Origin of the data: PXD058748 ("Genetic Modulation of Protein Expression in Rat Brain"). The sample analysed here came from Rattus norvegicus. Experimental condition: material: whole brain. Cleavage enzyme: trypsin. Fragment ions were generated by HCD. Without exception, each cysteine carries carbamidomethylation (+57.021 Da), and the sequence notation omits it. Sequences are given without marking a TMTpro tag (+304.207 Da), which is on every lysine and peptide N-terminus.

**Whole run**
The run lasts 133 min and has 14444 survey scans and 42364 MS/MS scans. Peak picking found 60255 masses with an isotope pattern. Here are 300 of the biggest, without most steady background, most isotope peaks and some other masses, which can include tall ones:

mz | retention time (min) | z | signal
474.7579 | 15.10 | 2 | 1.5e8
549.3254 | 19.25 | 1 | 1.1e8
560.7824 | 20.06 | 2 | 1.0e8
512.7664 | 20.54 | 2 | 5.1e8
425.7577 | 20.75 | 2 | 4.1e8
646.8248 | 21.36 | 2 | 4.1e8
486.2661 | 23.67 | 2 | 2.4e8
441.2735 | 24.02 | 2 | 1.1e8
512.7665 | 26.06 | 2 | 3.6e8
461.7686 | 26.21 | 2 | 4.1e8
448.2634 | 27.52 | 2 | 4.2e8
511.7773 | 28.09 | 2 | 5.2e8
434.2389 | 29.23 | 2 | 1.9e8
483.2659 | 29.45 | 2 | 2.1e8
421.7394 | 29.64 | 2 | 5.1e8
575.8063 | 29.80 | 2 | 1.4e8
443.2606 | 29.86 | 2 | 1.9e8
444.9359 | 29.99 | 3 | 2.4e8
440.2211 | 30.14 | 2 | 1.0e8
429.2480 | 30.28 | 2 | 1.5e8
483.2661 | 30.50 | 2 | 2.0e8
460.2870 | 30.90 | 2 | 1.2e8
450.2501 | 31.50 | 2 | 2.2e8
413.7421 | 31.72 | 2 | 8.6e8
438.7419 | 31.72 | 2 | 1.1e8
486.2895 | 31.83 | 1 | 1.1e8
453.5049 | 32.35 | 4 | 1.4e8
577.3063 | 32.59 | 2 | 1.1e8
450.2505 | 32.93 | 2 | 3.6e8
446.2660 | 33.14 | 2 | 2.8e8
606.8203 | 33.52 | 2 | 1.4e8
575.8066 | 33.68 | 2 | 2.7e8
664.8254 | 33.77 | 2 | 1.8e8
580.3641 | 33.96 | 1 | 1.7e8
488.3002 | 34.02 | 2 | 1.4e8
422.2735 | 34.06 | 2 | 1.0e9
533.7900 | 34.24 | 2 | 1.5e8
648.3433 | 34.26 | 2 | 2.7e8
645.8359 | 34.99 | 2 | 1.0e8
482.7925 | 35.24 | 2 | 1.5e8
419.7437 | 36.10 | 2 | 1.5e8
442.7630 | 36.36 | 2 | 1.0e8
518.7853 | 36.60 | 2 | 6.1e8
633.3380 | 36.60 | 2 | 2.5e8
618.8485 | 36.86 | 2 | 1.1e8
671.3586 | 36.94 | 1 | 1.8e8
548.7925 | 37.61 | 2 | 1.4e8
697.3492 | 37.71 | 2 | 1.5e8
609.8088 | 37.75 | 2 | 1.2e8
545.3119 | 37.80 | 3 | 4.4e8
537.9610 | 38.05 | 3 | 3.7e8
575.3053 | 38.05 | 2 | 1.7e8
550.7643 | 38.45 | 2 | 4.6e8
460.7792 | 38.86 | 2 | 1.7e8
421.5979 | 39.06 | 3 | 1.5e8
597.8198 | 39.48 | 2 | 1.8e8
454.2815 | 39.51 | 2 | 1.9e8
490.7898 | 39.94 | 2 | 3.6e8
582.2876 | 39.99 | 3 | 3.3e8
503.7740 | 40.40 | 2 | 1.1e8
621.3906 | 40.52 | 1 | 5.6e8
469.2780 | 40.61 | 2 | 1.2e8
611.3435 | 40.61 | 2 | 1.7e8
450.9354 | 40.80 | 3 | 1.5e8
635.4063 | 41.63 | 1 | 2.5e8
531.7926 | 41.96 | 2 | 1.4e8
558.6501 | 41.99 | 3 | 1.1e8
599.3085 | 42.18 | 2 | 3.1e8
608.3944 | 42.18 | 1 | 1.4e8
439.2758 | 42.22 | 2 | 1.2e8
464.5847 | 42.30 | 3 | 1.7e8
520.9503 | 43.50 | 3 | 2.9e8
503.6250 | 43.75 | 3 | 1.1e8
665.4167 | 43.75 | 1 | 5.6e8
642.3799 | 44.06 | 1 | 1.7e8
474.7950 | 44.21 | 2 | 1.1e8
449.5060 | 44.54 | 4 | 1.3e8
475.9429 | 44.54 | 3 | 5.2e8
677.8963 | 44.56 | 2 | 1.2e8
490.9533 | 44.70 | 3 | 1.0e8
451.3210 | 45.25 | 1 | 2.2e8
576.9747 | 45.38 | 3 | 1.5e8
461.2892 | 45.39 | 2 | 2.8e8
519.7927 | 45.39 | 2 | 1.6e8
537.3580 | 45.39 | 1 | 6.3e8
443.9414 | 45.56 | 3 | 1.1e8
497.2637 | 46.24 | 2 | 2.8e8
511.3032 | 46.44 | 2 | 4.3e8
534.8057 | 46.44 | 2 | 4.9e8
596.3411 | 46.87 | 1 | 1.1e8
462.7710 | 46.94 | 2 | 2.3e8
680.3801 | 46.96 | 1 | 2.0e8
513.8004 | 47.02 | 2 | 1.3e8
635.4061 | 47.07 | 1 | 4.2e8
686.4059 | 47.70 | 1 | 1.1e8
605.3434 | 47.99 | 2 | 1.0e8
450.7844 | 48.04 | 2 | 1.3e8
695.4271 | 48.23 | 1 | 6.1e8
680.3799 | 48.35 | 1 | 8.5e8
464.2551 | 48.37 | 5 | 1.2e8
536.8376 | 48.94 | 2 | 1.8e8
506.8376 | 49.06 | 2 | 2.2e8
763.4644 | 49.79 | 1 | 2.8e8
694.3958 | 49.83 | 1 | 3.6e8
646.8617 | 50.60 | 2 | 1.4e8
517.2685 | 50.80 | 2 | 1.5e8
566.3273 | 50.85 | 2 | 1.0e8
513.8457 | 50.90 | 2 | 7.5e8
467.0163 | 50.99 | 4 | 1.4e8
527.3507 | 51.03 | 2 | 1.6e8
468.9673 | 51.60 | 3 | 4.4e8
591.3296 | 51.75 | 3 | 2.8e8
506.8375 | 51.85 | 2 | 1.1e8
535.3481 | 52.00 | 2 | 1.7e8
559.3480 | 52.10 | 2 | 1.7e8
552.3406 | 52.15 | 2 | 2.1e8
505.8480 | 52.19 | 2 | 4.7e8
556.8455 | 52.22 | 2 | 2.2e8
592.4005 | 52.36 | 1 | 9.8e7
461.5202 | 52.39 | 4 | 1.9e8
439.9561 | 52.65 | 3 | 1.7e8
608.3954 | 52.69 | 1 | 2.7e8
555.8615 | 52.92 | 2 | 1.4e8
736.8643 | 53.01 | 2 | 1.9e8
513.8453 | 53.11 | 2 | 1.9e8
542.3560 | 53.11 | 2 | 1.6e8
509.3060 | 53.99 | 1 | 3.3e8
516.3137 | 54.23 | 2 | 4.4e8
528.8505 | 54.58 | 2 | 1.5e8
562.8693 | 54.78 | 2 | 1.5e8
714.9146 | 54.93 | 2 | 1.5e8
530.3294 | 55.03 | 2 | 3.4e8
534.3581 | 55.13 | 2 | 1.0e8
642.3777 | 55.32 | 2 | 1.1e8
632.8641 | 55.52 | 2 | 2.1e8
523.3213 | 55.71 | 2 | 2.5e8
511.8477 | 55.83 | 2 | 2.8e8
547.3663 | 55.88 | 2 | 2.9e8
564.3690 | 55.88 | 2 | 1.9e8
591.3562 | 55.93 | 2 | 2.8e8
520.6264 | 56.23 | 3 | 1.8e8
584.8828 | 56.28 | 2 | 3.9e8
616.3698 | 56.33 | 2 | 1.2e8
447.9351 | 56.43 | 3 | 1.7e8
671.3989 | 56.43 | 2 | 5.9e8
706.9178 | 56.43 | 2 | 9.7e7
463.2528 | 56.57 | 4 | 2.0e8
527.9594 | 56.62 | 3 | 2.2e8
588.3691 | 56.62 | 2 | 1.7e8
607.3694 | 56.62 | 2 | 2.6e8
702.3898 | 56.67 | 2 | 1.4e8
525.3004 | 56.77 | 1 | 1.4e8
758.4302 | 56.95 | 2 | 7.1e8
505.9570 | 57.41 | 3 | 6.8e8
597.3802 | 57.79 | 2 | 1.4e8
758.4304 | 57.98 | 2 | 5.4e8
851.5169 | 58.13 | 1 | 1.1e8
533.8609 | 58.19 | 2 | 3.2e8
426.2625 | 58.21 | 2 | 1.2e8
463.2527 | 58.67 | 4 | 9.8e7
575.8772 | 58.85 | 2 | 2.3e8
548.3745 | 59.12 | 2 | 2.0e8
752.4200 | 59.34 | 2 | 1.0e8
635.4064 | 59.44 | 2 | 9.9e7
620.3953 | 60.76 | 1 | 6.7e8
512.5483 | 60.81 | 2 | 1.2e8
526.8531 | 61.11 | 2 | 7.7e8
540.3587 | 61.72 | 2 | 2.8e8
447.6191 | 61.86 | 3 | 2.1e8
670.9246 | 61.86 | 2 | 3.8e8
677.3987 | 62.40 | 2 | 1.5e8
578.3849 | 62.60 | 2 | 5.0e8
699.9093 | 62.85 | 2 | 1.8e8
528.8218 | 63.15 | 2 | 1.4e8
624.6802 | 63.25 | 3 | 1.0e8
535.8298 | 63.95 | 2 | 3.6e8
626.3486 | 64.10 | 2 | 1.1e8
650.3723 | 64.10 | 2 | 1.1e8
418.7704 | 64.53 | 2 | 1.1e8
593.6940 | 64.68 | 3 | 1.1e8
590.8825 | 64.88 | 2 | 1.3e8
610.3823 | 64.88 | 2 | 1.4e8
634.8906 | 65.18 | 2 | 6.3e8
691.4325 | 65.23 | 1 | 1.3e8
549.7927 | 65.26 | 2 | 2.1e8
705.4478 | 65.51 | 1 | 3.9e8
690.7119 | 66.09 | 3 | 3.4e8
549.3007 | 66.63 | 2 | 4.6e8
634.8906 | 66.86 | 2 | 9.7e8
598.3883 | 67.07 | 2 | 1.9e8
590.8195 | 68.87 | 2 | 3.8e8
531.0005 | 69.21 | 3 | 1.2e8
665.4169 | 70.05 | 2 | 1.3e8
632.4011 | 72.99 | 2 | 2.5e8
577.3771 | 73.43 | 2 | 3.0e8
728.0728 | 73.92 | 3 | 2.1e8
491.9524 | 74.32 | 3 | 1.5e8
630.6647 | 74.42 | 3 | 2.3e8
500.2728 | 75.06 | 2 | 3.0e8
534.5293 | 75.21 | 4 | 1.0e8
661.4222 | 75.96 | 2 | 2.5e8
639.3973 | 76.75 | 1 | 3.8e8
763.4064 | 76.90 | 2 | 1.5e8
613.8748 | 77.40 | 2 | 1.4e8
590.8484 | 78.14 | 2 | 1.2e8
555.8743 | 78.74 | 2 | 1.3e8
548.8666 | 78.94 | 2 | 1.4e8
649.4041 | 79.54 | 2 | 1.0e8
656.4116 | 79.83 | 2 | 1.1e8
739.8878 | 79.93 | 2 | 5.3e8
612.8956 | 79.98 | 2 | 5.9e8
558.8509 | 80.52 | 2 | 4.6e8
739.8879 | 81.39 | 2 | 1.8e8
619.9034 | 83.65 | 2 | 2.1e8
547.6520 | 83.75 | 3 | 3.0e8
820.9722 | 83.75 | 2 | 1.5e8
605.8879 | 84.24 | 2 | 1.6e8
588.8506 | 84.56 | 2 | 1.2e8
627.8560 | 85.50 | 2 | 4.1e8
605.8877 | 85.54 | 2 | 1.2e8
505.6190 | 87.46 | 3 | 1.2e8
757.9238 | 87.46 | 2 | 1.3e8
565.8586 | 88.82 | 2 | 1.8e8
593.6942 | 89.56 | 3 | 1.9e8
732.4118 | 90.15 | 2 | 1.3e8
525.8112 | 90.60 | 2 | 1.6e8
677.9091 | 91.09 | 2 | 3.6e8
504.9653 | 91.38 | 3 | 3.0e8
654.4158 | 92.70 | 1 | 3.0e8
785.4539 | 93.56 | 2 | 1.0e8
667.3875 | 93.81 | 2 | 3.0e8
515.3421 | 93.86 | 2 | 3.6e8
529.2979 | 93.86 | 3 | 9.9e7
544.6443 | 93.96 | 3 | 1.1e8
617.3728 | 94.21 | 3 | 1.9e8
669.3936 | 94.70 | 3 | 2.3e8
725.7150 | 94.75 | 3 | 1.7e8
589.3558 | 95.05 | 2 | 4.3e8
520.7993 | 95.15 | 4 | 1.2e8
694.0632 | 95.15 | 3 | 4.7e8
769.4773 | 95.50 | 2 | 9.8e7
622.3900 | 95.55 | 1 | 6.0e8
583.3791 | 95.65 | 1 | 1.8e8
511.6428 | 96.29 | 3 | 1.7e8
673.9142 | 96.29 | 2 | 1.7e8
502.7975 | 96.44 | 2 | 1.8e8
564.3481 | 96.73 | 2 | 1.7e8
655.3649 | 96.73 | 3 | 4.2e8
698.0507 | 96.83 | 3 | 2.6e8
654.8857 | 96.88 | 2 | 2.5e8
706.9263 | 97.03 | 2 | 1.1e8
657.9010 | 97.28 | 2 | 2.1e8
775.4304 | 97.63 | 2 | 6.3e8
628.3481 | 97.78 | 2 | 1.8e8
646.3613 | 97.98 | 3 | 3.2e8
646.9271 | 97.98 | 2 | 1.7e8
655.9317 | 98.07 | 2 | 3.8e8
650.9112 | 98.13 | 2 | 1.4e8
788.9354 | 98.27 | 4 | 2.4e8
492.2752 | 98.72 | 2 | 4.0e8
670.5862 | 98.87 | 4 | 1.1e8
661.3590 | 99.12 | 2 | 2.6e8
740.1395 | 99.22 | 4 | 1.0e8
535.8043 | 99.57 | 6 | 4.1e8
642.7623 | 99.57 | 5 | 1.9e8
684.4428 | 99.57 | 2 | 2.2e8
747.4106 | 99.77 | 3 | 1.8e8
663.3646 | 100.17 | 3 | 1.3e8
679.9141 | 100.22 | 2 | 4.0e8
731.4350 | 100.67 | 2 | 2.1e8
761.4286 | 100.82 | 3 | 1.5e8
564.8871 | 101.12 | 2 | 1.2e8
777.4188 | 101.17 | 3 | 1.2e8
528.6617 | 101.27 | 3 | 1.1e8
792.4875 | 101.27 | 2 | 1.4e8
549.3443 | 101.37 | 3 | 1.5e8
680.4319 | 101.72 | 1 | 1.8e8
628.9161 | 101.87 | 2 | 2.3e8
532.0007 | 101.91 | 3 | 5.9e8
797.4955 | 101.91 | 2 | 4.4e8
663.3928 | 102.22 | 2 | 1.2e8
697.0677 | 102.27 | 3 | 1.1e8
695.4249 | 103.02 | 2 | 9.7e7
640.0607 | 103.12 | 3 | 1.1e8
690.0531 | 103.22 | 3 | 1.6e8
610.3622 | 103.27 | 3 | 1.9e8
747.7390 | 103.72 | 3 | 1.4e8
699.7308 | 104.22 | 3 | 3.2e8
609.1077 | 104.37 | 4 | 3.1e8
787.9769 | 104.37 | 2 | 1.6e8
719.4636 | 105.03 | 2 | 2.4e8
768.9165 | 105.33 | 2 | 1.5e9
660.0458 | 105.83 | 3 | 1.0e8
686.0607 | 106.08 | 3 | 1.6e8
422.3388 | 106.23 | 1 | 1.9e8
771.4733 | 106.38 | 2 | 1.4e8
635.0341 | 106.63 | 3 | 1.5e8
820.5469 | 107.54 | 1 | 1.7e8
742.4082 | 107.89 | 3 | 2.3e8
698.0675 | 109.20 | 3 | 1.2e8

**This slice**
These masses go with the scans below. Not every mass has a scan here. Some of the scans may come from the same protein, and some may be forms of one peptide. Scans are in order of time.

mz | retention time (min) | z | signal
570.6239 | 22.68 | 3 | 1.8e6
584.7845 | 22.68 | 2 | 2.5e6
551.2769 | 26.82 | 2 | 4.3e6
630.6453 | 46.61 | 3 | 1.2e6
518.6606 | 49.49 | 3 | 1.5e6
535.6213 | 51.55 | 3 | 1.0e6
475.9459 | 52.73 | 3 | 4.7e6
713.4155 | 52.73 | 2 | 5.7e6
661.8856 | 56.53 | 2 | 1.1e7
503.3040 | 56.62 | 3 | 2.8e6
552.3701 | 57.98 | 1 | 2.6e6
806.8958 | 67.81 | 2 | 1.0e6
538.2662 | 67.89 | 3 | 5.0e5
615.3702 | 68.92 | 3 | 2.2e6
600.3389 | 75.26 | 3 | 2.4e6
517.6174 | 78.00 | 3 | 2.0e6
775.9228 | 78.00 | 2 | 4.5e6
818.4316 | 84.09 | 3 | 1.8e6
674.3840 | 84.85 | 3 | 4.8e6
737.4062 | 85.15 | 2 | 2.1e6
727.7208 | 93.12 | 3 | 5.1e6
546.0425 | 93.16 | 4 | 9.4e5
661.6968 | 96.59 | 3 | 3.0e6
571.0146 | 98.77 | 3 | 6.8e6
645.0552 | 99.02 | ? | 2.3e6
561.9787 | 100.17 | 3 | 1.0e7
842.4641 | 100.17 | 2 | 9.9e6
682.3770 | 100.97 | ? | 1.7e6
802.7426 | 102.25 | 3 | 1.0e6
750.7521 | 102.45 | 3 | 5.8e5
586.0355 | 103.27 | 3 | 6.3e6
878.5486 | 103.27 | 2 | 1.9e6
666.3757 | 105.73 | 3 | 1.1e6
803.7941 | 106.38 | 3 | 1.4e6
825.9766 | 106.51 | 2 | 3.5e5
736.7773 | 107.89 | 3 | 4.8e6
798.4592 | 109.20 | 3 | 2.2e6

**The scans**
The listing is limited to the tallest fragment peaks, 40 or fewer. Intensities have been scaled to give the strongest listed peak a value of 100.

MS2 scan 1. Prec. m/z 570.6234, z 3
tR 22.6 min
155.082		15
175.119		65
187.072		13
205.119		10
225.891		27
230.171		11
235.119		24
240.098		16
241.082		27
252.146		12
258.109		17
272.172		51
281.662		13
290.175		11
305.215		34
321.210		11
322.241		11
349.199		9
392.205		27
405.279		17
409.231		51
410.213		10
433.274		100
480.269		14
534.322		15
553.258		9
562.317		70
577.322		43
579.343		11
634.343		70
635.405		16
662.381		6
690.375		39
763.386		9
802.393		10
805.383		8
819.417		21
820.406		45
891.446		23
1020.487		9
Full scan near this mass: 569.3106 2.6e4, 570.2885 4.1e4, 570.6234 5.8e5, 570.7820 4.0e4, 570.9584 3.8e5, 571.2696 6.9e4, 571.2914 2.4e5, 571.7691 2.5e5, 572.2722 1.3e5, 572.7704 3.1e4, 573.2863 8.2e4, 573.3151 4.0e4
Best hit: QEQEAGEGPAPHR, probability 99%
Fragment assignments:
175.119 → y1
409.231 → y3
205.119 → y3^2
480.269 → y4
577.322 → y5
634.343 → y6
763.386 → y7
820.406 → y8
891.446 → y9
1020.487 → y10
433.274 → b1
562.317 → b2
690.375 → b3
819.417 → b4
392.205 → y3-17
802.393 → b4-17
405.279 → a1
534.322 → a2
662.381 → a3
155.082 → int. GP
187.072 → int. GE
235.119 → int. PH
240.098 → int. EQ-18
258.109 → int. EQ
305.215 → tag ion

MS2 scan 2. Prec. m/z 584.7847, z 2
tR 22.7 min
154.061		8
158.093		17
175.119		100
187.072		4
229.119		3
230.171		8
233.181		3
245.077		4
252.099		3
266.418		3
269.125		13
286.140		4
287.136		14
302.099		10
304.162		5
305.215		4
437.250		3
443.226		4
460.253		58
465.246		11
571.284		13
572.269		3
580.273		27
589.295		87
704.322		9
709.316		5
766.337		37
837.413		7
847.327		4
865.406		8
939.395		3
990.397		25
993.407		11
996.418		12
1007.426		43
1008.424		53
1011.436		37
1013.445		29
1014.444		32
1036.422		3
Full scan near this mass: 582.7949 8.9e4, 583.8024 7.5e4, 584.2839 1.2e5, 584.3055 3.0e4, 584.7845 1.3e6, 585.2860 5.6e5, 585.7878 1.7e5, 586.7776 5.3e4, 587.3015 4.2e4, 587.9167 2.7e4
Best hit: CDEGVER, probability 99%
Fragment assignments:
175.119 → y1
304.162 → y2
460.253 → y4
589.295 → y5
704.322 → y6
465.246 → b1
580.273 → b2
709.316 → b3
766.337 → b4
865.406 → b5
158.093 → y1-17
287.136 → y2-17
443.226 → y4-17
571.284 → y5-18
572.269 → y5-17
437.250 → a1
837.413 → a5
187.072 → int. EG
229.119 → int. VE
245.077 → int. DE
286.140 → int. EGV
302.099 → int. DEG
305.215 → tag ion

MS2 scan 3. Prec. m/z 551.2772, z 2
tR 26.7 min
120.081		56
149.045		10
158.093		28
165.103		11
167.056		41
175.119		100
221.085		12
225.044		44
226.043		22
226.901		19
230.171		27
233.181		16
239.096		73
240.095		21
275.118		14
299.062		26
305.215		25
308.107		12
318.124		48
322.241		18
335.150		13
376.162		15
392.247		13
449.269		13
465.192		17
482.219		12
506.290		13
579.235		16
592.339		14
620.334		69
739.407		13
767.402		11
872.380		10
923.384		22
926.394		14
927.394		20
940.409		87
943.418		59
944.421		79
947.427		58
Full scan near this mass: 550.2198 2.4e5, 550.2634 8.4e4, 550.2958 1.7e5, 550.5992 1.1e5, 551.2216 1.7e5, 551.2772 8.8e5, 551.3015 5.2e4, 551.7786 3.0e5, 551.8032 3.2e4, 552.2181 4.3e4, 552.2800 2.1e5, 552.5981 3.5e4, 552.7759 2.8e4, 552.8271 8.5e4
Best hit: SGGNFCR, probability 99%
Fragment assignments:
175.119 → y1
335.150 → y2
482.219 → y3
392.247 → b1
449.269 → b2
506.290 → b3
620.334 → b4
767.402 → b5
158.093 → y1-17
318.124 → y2-17
465.192 → y3-17
579.235 → y4-17
592.339 → a4
739.407 → a5
376.162 → int. GGNF
120.081 → imm(F)
305.215 → tag ion

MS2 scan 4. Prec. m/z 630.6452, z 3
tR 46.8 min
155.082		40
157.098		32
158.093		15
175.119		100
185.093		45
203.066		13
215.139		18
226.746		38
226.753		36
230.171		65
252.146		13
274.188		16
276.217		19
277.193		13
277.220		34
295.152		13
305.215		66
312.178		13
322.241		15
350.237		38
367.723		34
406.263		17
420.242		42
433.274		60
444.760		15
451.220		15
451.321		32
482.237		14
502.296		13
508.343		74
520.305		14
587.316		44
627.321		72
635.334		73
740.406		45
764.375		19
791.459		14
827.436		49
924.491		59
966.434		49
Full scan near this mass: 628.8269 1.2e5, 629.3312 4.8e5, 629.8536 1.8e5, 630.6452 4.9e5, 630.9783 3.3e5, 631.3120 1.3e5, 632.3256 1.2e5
Best hit: QSDESDPSLSEVHR, probability 99%
Fragment assignments:
175.119 → y1
312.178 → y2
627.321 → y5
740.406 → y6
827.436 → y7
924.491 → y8
433.274 → b1
520.305 → b2
635.334 → b3
764.375 → b4
966.434 → b6
158.093 → y1-17
295.152 → y2-17
502.296 → b2-18
157.098 → int. PS-28
185.093 → int. PS
203.066 → int. SD
305.215 → tag ion

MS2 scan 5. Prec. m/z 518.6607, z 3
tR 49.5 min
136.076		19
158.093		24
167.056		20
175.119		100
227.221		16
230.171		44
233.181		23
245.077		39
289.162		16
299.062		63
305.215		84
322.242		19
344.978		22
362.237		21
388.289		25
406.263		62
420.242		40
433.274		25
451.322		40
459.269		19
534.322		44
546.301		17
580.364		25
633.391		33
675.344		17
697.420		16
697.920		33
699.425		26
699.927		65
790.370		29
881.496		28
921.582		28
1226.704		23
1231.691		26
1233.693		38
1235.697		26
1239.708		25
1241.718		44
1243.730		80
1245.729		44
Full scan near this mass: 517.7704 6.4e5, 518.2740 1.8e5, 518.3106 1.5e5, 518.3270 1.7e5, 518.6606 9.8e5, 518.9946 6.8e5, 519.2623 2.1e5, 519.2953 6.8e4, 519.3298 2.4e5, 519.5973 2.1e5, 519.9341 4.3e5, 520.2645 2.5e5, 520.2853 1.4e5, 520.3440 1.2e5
Best hit: GATVVTGGKR, probability 98%
Fragment assignments:
175.119 → y1
921.582 → y6
362.237 → b1
433.274 → b2
534.322 → b3
633.391 → b4
158.093 → y1-17
305.215 → tag ion

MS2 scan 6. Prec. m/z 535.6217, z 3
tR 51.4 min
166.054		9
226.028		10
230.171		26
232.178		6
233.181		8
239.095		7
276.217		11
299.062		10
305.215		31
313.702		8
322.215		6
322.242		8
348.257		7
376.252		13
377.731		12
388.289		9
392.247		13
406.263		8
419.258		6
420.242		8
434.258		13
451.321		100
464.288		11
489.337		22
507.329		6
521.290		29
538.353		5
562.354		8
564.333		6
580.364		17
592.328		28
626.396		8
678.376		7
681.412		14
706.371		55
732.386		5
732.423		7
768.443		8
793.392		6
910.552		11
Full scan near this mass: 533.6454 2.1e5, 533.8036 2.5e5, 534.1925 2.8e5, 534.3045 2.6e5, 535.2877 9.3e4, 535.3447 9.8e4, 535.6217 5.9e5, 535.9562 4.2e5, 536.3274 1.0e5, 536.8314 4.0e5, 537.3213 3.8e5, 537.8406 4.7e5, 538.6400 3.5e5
Best hit: SEANMSTEK, probability 99%
Fragment assignments:
451.321 → y1
580.364 → y2
681.412 → y3
768.443 → y4
392.247 → b1
521.290 → b2
592.328 → b3
706.371 → b4
562.354 → y2-18
564.333 → a3
678.376 → a4
305.215 → tag ion

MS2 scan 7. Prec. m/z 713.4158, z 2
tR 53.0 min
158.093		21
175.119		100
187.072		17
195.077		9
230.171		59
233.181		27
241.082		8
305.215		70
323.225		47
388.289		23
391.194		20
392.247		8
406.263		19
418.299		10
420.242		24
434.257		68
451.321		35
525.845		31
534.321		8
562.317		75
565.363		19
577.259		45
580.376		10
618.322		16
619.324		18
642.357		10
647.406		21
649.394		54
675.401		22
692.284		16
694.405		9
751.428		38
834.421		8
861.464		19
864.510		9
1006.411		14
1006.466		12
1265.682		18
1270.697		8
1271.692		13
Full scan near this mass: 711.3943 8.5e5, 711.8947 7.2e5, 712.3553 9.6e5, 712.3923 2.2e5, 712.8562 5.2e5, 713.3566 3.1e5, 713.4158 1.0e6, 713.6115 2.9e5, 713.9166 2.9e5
Best hit: EQIGENK, probability 99%
Fragment assignments:
451.321 → y1
565.363 → y2
694.405 → y3
751.428 → y4
864.510 → y5
434.257 → b1
562.317 → b2
675.401 → b3
861.464 → b5
406.263 → a1
534.321 → a2
647.406 → a3
305.215 → tag ion

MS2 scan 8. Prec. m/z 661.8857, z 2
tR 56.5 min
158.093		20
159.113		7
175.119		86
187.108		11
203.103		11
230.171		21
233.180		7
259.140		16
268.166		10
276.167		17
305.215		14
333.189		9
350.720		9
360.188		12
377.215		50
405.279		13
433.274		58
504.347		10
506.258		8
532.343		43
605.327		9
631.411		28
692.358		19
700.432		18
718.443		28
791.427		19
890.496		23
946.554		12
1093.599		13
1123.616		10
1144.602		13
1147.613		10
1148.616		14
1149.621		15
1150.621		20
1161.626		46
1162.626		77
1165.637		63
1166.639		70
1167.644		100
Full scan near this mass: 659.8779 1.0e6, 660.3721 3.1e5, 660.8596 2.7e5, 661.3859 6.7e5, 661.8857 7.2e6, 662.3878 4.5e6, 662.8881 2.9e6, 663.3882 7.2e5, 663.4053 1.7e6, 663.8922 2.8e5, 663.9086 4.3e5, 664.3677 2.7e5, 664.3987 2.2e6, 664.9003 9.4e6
Best hit: QVVSVETTR, probability 99%
Fragment assignments:
175.119 → y1
276.167 → y2
377.215 → y3
506.258 → y4
605.327 → y5
692.358 → y6
791.427 → y7
890.496 → y8
433.274 → b1
532.343 → b2
631.411 → b3
718.443 → b4
946.554 → b6
158.093 → y1-17
259.140 → y2-17
360.188 → y3-17
700.432 → b4-18
405.279 → a1
504.347 → a2
159.113 → int. VS-28
187.108 → int. VS
203.103 → int. TT
305.215 → tag ion

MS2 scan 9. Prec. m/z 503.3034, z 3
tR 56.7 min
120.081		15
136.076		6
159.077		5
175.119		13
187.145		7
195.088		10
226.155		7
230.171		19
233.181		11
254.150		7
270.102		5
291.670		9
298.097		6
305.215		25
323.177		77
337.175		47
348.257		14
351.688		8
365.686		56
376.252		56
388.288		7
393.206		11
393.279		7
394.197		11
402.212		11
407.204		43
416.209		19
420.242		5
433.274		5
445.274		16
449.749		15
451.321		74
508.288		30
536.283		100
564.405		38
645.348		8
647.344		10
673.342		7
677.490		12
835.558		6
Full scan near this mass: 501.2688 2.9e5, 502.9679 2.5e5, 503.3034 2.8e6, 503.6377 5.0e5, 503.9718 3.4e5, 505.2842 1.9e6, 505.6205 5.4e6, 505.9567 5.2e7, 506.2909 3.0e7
Best hit: ACHGTLIK, probability 99%
Fragment assignments:
451.321 → y1
564.405 → y2
677.490 → y3
835.558 → y5
376.252 → b1
536.283 → b2
673.342 → b3
337.175 → b3^2
365.686 → b4^2
416.209 → b5^2
407.204 → b5-18^2
348.257 → a1
508.288 → a2
645.348 → a3
159.077 → int. GT
195.088 → int. HG
270.102 → int. CH-28
298.097 → int. CH
305.215 → tag ion

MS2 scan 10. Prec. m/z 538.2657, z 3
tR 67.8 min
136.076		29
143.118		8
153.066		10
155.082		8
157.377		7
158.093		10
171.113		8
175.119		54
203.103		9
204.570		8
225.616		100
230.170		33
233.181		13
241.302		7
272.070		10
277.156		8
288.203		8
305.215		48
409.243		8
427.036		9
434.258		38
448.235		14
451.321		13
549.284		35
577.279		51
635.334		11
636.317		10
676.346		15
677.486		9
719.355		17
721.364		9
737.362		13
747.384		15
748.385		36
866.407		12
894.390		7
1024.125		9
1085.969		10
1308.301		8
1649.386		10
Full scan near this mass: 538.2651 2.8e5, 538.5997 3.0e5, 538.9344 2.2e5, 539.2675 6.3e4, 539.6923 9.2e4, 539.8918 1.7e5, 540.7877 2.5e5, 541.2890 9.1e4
Best hit: EDSTEAVECLR, probability 99%
Fragment assignments:
175.119 → y1
288.203 → y2
448.235 → y3
577.279 → y4
676.346 → y5
747.384 → y6
434.258 → b1
549.284 → b2
636.317 → b3
737.362 → b4
866.407 → b5
158.093 → y1-17
719.355 → b4-18
305.215 → tag ion

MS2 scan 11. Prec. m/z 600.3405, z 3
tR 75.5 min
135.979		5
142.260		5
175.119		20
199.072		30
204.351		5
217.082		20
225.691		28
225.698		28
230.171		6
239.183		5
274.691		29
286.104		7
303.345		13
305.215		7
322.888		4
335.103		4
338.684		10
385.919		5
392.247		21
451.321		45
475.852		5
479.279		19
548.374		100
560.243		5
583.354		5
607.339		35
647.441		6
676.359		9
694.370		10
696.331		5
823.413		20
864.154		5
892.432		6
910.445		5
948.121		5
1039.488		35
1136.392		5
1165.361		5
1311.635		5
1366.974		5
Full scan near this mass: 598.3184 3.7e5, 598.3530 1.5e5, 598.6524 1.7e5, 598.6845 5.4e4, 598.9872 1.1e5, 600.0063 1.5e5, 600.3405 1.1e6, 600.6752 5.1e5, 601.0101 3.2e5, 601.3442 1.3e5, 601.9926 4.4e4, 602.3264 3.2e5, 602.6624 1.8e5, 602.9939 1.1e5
Best hit: SSQSESEIVPK, probability 99%
Fragment assignments:
451.321 → y1
548.374 → y2
274.691 → y2^2
647.441 → y3
392.247 → b1
479.279 → b2
607.339 → b3
694.370 → b4
823.413 → b5
910.445 → b6
1039.488 → b7
676.359 → b4-18
892.432 → b6-18
199.072 → int. SE-18
217.082 → int. SE
305.215 → tag ion

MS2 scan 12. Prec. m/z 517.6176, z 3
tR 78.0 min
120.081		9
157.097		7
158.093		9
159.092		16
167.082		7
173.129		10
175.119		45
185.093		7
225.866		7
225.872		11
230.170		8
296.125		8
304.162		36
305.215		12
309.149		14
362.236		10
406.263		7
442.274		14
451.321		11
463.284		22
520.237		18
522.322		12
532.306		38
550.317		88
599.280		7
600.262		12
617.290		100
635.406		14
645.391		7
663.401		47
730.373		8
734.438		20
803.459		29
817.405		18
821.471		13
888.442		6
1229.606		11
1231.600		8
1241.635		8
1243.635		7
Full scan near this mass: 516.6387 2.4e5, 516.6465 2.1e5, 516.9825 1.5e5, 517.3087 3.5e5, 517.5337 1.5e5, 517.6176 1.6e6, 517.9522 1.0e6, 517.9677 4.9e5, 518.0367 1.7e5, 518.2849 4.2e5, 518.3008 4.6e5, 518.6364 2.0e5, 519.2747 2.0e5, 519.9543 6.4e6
Best hit: GTSLASLPSEER, probability 99%
Fragment assignments:
175.119 → y1
304.162 → y2
520.237 → y4
617.290 → y5
309.149 → y5^2
730.373 → y6
817.405 → y7
888.442 → y8
362.236 → b1
463.284 → b2
550.317 → b3
663.401 → b4
734.438 → b5
821.471 → b6
158.093 → y1-17
599.280 → y5-18
600.262 → y5-17
532.306 → b3-18
645.391 → b4-18
803.459 → b6-18
522.322 → a3
635.406 → a4
157.097 → int. PS-28
167.082 → int. PS-18
185.093 → int. PS
305.215 → tag ion

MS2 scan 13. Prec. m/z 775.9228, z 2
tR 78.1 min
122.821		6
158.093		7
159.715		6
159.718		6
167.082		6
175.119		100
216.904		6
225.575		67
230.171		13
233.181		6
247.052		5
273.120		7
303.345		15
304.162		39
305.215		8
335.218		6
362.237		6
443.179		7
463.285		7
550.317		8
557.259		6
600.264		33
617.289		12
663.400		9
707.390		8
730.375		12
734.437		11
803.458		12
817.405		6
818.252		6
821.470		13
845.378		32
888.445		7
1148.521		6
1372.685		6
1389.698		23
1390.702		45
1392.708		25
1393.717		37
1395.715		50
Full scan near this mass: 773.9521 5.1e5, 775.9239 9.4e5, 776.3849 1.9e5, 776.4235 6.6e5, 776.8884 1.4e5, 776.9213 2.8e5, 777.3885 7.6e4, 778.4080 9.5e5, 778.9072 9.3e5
The same neutral mass as scan 12, in a different charge state and at about the same time. Shared peaks include that scan's b5, b6, y1, y2, y5, y6, y7 and y8.
Best hit: GTSLASLPSEER, probability 99%
Fragment assignments:
175.119 → y1
304.162 → y2
617.289 → y5
730.375 → y6
817.405 → y7
888.445 → y8
362.237 → b1
463.285 → b2
550.317 → b3
663.400 → b4
734.437 → b5
821.470 → b6
158.093 → y1-17
600.264 → y5-17
803.458 → b6-18
443.179 → int. PSEE
305.215 → tag ion

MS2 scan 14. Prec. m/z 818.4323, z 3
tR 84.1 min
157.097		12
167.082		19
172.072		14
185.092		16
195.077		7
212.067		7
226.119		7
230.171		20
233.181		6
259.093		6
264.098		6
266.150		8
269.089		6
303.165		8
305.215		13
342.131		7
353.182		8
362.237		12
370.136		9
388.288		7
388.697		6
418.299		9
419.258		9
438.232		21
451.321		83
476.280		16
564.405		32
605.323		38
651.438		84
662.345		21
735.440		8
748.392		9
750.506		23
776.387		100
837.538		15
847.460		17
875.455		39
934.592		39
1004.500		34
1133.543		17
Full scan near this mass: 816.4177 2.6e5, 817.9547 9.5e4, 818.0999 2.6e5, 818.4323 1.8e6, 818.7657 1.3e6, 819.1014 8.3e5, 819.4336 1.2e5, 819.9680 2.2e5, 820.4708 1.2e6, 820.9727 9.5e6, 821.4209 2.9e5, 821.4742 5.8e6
Best hit: GGGEGNVEETGNNPSVSLK, probability 99%
Fragment assignments:
451.321 → y1
564.405 → y2
651.438 → y3
750.506 → y4
837.538 → y5
934.592 → y6
362.237 → b1
419.258 → b2
476.280 → b3
605.323 → b4
662.345 → b5
776.387 → b6
875.455 → b7
1004.500 → b8
1133.543 → b9
748.392 → a6
847.460 → a7
157.097 → int. PS-28
167.082 → int. PS-18
172.072 → int. GN
185.092 → int. PS
259.093 → int. EE
305.215 → tag ion

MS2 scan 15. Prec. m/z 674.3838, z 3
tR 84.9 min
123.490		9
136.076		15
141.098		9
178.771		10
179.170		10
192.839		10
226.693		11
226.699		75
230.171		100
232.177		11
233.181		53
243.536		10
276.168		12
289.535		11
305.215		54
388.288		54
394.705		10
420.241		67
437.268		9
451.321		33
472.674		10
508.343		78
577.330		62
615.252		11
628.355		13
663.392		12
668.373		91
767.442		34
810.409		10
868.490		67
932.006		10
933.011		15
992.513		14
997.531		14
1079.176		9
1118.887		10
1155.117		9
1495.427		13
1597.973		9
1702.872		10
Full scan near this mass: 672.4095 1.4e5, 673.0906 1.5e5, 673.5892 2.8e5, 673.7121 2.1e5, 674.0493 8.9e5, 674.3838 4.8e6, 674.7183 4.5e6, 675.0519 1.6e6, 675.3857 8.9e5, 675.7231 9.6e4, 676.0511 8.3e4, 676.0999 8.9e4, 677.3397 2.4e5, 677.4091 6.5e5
Best hit: DKWDTVCGK, probability 99%
Fragment assignments:
451.321 → y1
508.343 → y2
668.373 → y3
767.442 → y4
868.490 → y5
420.241 → b1
577.330 → b4^2
305.215 → tag ion

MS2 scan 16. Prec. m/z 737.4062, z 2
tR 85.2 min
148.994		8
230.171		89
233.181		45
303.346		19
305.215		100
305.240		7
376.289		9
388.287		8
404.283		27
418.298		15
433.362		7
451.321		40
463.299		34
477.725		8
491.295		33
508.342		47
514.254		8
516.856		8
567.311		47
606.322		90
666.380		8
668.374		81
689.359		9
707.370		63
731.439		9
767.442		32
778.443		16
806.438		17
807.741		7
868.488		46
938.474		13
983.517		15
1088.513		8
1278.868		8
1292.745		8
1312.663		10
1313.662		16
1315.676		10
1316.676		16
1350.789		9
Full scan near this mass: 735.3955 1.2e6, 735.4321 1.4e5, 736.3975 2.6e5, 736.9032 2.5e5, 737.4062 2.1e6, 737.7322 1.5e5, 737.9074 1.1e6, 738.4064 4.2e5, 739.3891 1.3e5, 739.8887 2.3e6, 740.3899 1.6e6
Relative to scan 15, this peptide measures about 547.33 Da lighter. The peaks in common include that scan's y1, y2, y3, y4 and y5.
Best hit: WDTVCGK, probability 99%
Fragment assignments:
451.321 → y1
508.342 → y2
668.374 → y3
767.442 → y4
868.488 → y5
983.517 → y6
491.295 → b1
606.322 → b2
707.370 → b3
806.438 → b4
689.359 → b3-18
463.299 → a1
778.443 → a4
305.215 → tag ion

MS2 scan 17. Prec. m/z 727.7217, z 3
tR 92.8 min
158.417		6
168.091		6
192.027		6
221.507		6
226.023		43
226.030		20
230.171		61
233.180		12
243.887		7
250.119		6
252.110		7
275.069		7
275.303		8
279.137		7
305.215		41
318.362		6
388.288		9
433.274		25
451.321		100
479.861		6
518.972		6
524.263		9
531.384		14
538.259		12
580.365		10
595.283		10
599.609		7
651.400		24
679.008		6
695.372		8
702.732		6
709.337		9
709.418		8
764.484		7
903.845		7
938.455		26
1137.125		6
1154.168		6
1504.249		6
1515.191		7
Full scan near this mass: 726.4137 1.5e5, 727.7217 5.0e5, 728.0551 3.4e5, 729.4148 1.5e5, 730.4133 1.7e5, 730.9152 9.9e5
Best hit: QFDQDHNLDLAEK, probability 99%
Fragment assignments:
451.321 → y1
580.365 → y2
651.400 → y3
764.484 → y4
433.274 → b1
695.372 → b3
938.455 → b5
538.259 → b6^2
595.283 → b7^2
709.337 → b9^2
305.215 → tag ion

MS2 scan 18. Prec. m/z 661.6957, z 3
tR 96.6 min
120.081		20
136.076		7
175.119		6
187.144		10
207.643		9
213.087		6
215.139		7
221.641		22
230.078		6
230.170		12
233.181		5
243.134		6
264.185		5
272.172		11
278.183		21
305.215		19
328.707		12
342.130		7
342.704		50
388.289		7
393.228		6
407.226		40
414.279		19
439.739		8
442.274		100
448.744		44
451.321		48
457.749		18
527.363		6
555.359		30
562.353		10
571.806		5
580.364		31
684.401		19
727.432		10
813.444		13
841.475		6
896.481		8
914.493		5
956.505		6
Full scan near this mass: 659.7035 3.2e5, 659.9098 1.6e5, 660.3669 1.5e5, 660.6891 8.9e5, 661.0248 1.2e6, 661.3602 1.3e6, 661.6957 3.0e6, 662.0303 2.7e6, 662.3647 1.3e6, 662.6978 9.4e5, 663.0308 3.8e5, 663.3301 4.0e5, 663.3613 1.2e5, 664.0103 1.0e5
Best hit: HLEETIDNFEK, probability 99%
Fragment assignments:
451.321 → y1
580.364 → y2
727.432 → y3
841.475 → y4
956.505 → y5
442.274 → b1
221.641 → b1^2
555.359 → b2
278.183 → b2^2
684.401 → b3
342.704 → b3^2
813.444 → b4
407.226 → b4^2
914.493 → b5
457.749 → b5^2
571.806 → b7^2
562.353 → y2-18
896.481 → b5-18
448.744 → b5-18^2
414.279 → a1
527.363 → a2
187.144 → int. TI-28
215.139 → int. TI
230.078 → int. DN
243.134 → int. LE
120.081 → imm(F)
305.215 → tag ion

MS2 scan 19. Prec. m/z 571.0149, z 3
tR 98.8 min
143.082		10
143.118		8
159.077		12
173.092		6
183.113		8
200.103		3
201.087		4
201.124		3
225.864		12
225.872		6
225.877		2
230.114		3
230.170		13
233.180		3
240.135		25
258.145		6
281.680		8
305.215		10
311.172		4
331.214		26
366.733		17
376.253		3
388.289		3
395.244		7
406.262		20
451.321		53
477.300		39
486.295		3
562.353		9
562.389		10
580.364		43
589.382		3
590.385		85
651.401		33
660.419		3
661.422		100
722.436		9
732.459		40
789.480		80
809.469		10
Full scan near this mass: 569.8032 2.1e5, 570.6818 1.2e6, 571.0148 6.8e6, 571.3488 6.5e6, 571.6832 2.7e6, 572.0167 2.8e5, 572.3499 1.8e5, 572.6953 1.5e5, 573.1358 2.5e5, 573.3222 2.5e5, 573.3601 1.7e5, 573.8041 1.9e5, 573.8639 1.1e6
Best hit: TALAAGLSAAEK, probability 99%
Fragment assignments:
451.321 → y1
580.364 → y2
651.401 → y3
722.436 → y4
809.469 → y5
406.262 → b1
477.300 → b2
590.385 → b3
661.422 → b4
732.459 → b5
789.480 → b6
562.353 → y2-18
281.680 → y2-18^2
562.389 → a3
143.082 → int. AA
159.077 → int. SA
173.092 → int. AE-28
183.113 → int. LS-18
200.103 → int. AAG
201.087 → int. AE
201.124 → int. LS
230.114 → int. SAA
240.135 → int. GLS-18
258.145 → int. GLS
305.215 → tag ion

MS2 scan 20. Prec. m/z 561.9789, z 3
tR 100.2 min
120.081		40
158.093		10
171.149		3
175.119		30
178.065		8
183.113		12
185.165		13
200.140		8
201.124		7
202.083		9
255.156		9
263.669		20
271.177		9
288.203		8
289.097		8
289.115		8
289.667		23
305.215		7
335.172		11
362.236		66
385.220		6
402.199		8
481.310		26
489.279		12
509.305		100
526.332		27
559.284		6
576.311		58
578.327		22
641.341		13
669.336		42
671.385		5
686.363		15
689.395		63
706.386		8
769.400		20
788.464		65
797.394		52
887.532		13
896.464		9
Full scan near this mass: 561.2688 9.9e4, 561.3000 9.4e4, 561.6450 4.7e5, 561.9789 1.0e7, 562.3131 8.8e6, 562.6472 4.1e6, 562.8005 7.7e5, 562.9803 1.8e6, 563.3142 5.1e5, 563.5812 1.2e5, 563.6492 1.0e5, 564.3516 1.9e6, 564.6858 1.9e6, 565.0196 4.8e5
Best hit: GFCQVVISSNLR, probability 99%
Fragment assignments:
175.119 → y1
288.203 → y2
489.279 → y4
576.311 → y5
689.395 → y6
788.464 → y7
887.532 → y8
362.236 → b1
509.305 → b2
669.336 → b3
797.394 → b4
896.464 → b5
158.093 → y1-17
271.177 → y2-17
385.220 → y3-17
559.284 → y5-17
671.385 → y6-18
481.310 → a2
641.341 → a3
769.400 → a4
183.113 → int. IS-18
201.124 → int. IS
202.083 → int. SN
289.097 → int. CQ
289.115 → int. SSN
402.199 → int. ISSN
120.081 → imm(F)
305.215 → tag ion

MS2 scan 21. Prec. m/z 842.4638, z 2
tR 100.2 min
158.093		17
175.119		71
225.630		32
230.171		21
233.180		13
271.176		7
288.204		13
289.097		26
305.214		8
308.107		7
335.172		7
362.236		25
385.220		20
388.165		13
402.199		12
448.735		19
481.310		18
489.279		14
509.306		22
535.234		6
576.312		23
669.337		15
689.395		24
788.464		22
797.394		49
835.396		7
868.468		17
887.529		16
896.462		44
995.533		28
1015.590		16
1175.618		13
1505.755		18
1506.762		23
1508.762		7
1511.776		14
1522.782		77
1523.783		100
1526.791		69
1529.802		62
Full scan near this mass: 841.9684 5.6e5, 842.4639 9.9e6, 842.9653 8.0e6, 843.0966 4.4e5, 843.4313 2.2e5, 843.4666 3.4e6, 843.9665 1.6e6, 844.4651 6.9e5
Same neutral mass as scan 20, at another charge and at about the same time. Shared peaks include that scan's b5, y1, y2, y4, y5, y6, y7 and y8.
Best hit: GFCQVVISSNLR, probability 99%
Fragment assignments:
175.119 → y1
288.204 → y2
489.279 → y4
576.312 → y5
689.395 → y6
788.464 → y7
887.529 → y8
1015.590 → y9
1175.618 → y10
362.236 → b1
509.306 → b2
669.337 → b3
797.394 → b4
896.462 → b5
995.533 → b6
158.093 → y1-17
271.176 → y2-17
385.220 → y3-17
481.310 → a2
868.468 → a5
289.097 → int. CQ
308.107 → int. FC
388.165 → int. CQV
402.199 → int. ISSN
535.234 → int. FCQV
305.214 → tag ion

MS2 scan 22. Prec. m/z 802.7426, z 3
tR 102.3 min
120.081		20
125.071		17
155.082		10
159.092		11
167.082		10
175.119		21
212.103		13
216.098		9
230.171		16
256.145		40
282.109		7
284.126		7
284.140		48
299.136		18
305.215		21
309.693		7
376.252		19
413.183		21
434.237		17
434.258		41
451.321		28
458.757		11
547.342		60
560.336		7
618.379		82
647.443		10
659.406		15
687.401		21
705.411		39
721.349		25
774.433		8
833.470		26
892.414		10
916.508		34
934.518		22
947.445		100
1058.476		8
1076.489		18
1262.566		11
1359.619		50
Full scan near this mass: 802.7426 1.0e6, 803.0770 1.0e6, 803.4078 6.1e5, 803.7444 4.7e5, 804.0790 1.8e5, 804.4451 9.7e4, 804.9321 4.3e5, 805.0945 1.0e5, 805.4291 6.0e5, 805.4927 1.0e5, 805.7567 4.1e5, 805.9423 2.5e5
Best hit: ELASQTLPWEPESAETTGR, probability 99%
Fragment assignments:
175.119 → y1
434.237 → y4
721.349 → y7
947.445 → y9
1076.489 → y10
1262.566 → y11
1359.619 → y12
434.258 → b1
547.342 → b2
618.379 → b3
705.411 → b4
833.470 → b5
934.518 → b6
1058.476 → y10-18
687.401 → b4-18
916.508 → b6-18
216.098 → int. SQ
256.145 → int. PW-28
284.140 → int. PW
413.183 → int. PWE
159.092 → imm(W)
305.215 → tag ion

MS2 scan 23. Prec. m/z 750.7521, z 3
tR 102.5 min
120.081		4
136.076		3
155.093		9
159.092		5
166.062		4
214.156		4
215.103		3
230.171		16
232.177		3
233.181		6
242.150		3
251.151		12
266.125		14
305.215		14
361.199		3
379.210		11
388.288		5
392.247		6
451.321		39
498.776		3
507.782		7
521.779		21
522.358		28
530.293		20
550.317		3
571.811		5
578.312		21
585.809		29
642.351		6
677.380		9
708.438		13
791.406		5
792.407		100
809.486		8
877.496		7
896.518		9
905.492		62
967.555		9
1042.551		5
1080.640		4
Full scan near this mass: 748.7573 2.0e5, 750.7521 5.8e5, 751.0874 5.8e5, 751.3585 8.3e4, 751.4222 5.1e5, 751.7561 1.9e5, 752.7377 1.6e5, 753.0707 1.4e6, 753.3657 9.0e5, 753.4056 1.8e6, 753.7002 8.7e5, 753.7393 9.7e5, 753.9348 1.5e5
Best hit: SGEVDLHQLASTWAK, probability 99%
Fragment assignments:
451.321 → y1
522.358 → y2
708.438 → y3
809.486 → y4
896.518 → y5
967.555 → y6
1080.640 → y7
392.247 → b1
578.312 → b3
677.380 → b4
792.407 → b5
905.492 → b6
1042.551 → b7
521.779 → b7^2
585.809 → b8^2
642.351 → b9^2
550.317 → a3
877.496 → a6
214.156 → int. QL-28
215.103 → int. VD
242.150 → int. QL
251.151 → int. LH
266.125 → int. HQ
379.210 → int. LHQ
159.092 → imm(W)
305.215 → tag ion

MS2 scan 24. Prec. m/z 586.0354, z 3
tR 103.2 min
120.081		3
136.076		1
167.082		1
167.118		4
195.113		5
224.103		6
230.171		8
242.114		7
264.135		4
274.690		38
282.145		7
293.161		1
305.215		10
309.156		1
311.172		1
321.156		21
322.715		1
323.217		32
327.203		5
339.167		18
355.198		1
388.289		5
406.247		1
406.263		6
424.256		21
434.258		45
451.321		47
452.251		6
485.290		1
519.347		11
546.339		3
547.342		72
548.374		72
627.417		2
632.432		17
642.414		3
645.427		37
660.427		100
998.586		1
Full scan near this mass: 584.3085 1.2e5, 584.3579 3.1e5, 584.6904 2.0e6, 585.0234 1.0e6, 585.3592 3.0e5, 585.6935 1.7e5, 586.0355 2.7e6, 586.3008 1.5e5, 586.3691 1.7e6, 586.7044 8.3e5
Best hit: ELLPPSGLPPK, probability 99%
Fragment assignments:
451.321 → y1
548.374 → y2
274.690 → y2^2
645.427 → y3
323.217 → y3^2
434.258 → b1
547.342 → b2
660.427 → b3
998.586 → b7
627.417 → y3-18
642.414 → b3-18
406.263 → a1
519.347 → a2
632.432 → a3
167.118 → int. PP-28
195.113 → int. PP
224.103 → int. PSG-18
242.114 → int. PSG
264.135 → int. PPS-18
282.145 → int. PPS
339.167 → int. PPSG
355.198 → int. PSGL
452.251 → int. PPSGL
305.215 → tag ion

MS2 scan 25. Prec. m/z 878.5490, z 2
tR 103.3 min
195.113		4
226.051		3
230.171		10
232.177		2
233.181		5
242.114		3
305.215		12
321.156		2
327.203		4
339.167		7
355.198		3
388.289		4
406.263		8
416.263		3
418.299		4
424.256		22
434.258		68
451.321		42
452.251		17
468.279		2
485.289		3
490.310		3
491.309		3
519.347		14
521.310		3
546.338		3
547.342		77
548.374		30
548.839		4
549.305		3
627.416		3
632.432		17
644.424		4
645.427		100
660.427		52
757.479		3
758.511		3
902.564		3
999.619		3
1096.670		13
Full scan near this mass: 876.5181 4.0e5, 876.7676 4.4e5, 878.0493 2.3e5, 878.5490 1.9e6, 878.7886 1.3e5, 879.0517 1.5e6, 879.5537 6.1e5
The same neutral mass as scan 24, at another charge and at about the same time. Shared peaks include scan 24's b1, b2, b3, y1, y2 and y3.
Best hit: ELLPPSGLPPK, probability 99%
Fragment assignments:
451.321 → y1
548.374 → y2
645.427 → y3
758.511 → y4
902.564 → y6
999.619 → y7
1096.670 → y8
548.839 → y8^2
434.258 → b1
547.342 → b2
660.427 → b3
757.479 → b4
627.416 → y3-18
491.309 → y7-18^2
406.263 → a1
519.347 → a2
632.432 → a3
195.113 → int. PP
242.114 → int. PSG
339.167 → int. PPSG
355.198 → int. PSGL
452.251 → int. PPSGL
549.305 → int. PPSGLP
305.215 → tag ion

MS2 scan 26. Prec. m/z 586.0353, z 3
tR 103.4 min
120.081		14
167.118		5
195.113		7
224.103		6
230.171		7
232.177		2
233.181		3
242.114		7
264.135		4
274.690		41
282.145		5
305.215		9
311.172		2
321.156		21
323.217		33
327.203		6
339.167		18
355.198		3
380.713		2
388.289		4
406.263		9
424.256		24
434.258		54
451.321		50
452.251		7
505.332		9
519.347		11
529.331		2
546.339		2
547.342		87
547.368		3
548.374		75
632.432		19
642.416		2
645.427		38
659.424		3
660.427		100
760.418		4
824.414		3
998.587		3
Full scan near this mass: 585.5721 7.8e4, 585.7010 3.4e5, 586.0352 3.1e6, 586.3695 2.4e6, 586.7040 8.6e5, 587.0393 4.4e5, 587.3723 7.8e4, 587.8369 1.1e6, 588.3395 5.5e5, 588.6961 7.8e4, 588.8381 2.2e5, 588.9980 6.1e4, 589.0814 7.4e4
The same precursor as scan 24 and at about the same time. The peaks in common include that scan's b2, b3, b7, y1, y2, y2^2, y3 and y3^2.
Best hit: ELLPPSGLPPK, probability 99%
Fragment assignments:
451.321 → y1
548.374 → y2
274.690 → y2^2
645.427 → y3
323.217 → y3^2
434.258 → b1
547.342 → b2
660.427 → b3
998.587 → b7
529.331 → b2-18
642.416 → b3-18
406.263 → a1
519.347 → a2
632.432 → a3
167.118 → int. PP-28
195.113 → int. PP
224.103 → int. PSG-18
242.114 → int. PSG
264.135 → int. PPS-18
282.145 → int. PPS
339.167 → int. PPSG
355.198 → int. PSGL
452.251 → int. PPSGL
305.215 → tag ion

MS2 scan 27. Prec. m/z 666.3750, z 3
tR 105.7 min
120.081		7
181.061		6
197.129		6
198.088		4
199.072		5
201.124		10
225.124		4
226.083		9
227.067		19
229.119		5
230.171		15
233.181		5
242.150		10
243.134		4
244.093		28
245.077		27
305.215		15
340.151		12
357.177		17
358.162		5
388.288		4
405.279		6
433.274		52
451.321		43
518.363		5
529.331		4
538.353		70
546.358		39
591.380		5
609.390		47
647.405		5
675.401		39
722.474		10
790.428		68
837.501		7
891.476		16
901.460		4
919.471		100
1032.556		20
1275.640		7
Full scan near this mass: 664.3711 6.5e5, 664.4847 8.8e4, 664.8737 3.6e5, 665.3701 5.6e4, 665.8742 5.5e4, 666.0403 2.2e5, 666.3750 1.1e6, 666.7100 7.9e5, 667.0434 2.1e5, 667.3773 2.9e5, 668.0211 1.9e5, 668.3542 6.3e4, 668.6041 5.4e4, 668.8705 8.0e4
Best hit: QLEDELQDLASK, probability 99%
Fragment assignments:
451.321 → y1
538.353 → y2
609.390 → y3
722.474 → y4
837.501 → y5
433.274 → b1
546.358 → b2
675.401 → b3
790.428 → b4
919.471 → b5
1032.556 → b6
1275.640 → b8
591.380 → y3-18
529.331 → b2-17
901.460 → b5-18
405.279 → a1
518.363 → a2
647.405 → a3
891.476 → a5
201.124 → int. DL-28
225.124 → int. LE-18
227.067 → int. ED-18
229.119 → int. DL
242.150 → int. LQ
243.134 → int. LE
244.093 → int. QD
245.077 → int. ED
340.151 → int. LED-18
357.177 → int. LQD
358.162 → int. LED
305.215 → tag ion

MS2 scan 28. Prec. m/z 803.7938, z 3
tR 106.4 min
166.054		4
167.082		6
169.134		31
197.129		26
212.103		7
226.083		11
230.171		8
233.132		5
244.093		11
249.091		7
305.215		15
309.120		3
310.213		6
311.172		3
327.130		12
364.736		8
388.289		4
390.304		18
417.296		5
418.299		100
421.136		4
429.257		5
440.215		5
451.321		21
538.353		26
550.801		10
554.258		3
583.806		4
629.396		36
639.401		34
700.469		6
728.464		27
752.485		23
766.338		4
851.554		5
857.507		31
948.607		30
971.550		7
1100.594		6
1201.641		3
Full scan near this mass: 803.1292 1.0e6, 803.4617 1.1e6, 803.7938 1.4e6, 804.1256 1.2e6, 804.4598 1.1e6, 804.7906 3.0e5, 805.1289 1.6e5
Best hit: IPNVENETM(+15.99)IPVLTSK, probability 99%
Fragment assignments:
451.321 → y1
538.353 → y2
639.401 → y3
752.485 → y4
851.554 → y5
948.607 → y6
418.299 → b1
629.396 → b3
728.464 → b4
857.507 → b5
971.550 → b6
1100.594 → b7
1201.641 → b8
390.304 → a1
700.469 → a4
169.134 → int. PV-28
197.129 → int. PV
212.103 → int. PN
226.083 → int. EN-18
244.093 → int. EN
249.091 → int. TM(+15.99)
310.213 → int. IPV
311.172 → int. PNV
440.215 → int. PNVE
554.258 → int. PNVEN
305.215 → tag ion

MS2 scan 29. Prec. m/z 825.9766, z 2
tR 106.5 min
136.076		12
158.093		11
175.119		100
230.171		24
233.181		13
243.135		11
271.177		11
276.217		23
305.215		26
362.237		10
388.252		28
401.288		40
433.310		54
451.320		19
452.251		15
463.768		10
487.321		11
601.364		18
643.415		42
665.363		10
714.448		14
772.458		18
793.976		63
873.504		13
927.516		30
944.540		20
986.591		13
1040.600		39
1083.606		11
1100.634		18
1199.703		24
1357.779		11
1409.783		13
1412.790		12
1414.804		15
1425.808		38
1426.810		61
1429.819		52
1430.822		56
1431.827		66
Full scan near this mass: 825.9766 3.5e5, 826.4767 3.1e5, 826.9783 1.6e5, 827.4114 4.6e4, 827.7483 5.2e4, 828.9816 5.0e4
Best hit: M(+15.99)VNLTELELIR, probability 99%
Fragment assignments:
175.119 → y1
401.288 → y3
643.415 → y5
772.458 → y6
873.504 → y7
986.591 → y8
1100.634 → y9
1199.703 → y10
452.251 → b1
665.363 → b3
158.093 → y1-17
271.177 → y2-17
1083.606 → y9-17
487.321 → b2-64
601.364 → b3-64
714.448 → b4-64
944.540 → b6-64
793.976 → parent-64^2
305.215 → tag ion

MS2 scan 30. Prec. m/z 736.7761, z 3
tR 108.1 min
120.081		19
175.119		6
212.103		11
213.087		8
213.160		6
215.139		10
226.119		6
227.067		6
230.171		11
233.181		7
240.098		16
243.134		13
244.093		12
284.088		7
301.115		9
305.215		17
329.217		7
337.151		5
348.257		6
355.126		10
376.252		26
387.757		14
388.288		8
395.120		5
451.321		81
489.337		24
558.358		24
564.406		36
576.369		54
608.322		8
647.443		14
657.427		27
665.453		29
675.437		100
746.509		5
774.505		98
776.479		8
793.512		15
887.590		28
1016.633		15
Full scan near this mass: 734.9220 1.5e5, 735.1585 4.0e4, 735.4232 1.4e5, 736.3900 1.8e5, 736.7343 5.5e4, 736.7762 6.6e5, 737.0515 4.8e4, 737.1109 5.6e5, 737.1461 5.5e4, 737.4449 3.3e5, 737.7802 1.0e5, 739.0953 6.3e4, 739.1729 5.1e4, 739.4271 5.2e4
Best hit: ALSVVLEQDGVQTLK, probability 99%
Fragment assignments:
451.321 → y1
564.406 → y2
665.453 → y3
793.512 → y4
376.252 → b1
489.337 → b2
576.369 → b3
675.437 → b4
774.505 → b5
887.590 → b6
1016.633 → b7
647.443 → y3-18
776.479 → y4-17
558.358 → b3-18
657.427 → b4-18
348.257 → a1
746.509 → a5
213.160 → int. VL
215.139 → int. TL
243.134 → int. LE
244.093 → int. QD
301.115 → int. QDG
305.215 → tag ion

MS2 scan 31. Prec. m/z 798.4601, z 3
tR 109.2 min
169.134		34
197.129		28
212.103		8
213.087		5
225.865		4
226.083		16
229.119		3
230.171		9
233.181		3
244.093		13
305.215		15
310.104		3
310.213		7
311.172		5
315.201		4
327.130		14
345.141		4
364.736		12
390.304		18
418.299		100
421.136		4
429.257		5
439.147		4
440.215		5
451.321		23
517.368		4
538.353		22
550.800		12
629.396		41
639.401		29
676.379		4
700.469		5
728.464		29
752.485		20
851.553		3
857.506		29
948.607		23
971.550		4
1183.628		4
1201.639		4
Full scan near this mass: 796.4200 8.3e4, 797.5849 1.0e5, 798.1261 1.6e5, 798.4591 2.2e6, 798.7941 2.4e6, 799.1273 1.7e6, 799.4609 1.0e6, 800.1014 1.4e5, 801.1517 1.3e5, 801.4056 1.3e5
Against scan 28, this peptide measures about 16.00 Da lighter. Recurring here: that scan's b6, b8, y1, y2, y3, y4, y5 and y6.
Best hit: IPNVENETMIPVLTSK, probability 99%
Fragment assignments:
451.321 → y1
538.353 → y2
639.401 → y3
752.485 → y4
851.553 → y5
948.607 → y6
418.299 → b1
629.396 → b3
728.464 → b4
857.506 → b5
971.550 → b6
1201.639 → b8
1183.628 → b8-18
390.304 → a1
700.469 → a4
169.134 → int. PV-28
197.129 → int. PV
212.103 → int. PN
226.083 → int. EN-18
229.119 → int. VE
244.093 → int. EN
310.213 → int. IPV
311.172 → int. PNV
327.130 → int. NET-18
345.141 → int. NET
440.215 → int. PNVE
305.215 → tag ion

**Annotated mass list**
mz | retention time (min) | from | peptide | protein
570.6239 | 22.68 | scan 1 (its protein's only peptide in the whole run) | QEQEAGEGPAPHR | Fbxo31 (rests on one peptide)
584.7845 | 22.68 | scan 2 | CDEGVER | Arhgap35
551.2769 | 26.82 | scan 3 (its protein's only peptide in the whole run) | SGGNFCR | Grin2b (rests on one peptide)
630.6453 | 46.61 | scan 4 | QSDESDPSLSEVHR | Kinesin family member 21A (Predicted), isoform CRA_a (A6K7Q3)
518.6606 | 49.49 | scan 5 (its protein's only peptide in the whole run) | GATVVTGGKR | Aldh5a1 (rests on one peptide)
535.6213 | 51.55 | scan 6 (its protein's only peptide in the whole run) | SEANMSTEK | Sltm (rests on one peptide)
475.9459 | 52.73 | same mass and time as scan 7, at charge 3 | EQIGENK | Macf1
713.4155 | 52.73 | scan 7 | EQIGENK | Macf1
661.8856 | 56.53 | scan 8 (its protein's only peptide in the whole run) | QVVSVETTR | Eml1 (rests on one peptide)
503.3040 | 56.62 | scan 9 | ACHGTLIK | Macf1
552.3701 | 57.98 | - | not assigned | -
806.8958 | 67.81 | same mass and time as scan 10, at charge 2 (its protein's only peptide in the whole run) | EDSTEAVECLR | Nlgn2 (rests on one peptide)
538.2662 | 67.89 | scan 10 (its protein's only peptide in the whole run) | EDSTEAVECLR | Nlgn2 (rests on one peptide)
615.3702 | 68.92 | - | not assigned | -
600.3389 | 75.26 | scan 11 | SSQSESEIVPK | Hbs1l
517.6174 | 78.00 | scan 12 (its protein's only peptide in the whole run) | GTSLASLPSEER | Ppp1r9a (rests on one peptide)
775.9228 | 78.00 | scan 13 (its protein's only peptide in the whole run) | GTSLASLPSEER | Ppp1r9a (rests on one peptide)
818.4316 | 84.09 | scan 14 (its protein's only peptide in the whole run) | GGGEGNVEETGNNPSVSLK | Atrx (rests on one peptide)
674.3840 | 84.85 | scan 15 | DKWDTVCGK | Macf1
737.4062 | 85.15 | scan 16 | WDTVCGK | Macf1
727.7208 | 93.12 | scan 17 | QFDQDHNLDLAEK | Arhgap35
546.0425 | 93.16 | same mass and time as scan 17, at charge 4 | QFDQDHNLDLAEK | Arhgap35
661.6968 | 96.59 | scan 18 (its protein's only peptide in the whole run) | HLEETIDNFEK | Cibar1 (rests on one peptide)
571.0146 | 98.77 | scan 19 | TALAAGLSAAEK | Ccdc93
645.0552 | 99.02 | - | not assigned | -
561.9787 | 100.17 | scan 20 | GFCQVVISSNLR | Slc12a5
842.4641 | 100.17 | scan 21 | GFCQVVISSNLR | Slc12a5
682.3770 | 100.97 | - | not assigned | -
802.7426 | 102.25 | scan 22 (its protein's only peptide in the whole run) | ELASQTLPWEPESAETTGR | Scrib (rests on one peptide)
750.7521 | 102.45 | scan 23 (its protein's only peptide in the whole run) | SGEVDLHQLASTWAK | Ferry3 (rests on one peptide)
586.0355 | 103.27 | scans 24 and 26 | ELLPPSGLPPK | Kinesin family member 21A (Predicted), isoform CRA_a (A6K7Q3)
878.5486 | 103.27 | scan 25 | ELLPPSGLPPK | Kinesin family member 21A (Predicted), isoform CRA_a (A6K7Q3)
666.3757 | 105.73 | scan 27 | QLEDELQDLASK | Cdc42bpb
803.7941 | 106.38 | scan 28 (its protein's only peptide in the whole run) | IPNVENETM(+15.99)IPVLTSK | Atp2c1 (rests on one peptide)
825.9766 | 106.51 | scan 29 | M(+15.99)VNLTELELIR | Lrrc8a
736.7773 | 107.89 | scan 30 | ALSVVLEQDGVQTLK | Hbs1l
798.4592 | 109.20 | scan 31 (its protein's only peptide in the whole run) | IPNVENETMIPVLTSK | Atp2c1 (rests on one peptide)

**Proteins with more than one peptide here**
- Scans 2 and 17: 2 peptides of Rho GTPase-activating protein 35 (Arhgap35, P81128). These scans cover residues 202-208 and 1298-1310 of its 1499 residues.
- Scans 4, 24, 25 and 26: 2 peptides of Kinesin family member 21A (Predicted), isoform CRA_a (Kif21a_predicted, A6K7Q3). These scans cover residues 1192-1202 and 1242-1255 of its 1258 residues.
- Scans 7, 9, 15 and 16: 4 peptides of Microtubule-actin cross-linking factor 1 (Macf1, D3ZHV2). These scans cover residues 1282-1289, 4682-4690 and 5184-5190 of its 5430 residues.
- Scans 11 and 30: 2 peptides of HBS1-like protein (Hbs1l, Q6AXM7). These scans cover residues 111-125 and 144-154 of its 679 residues.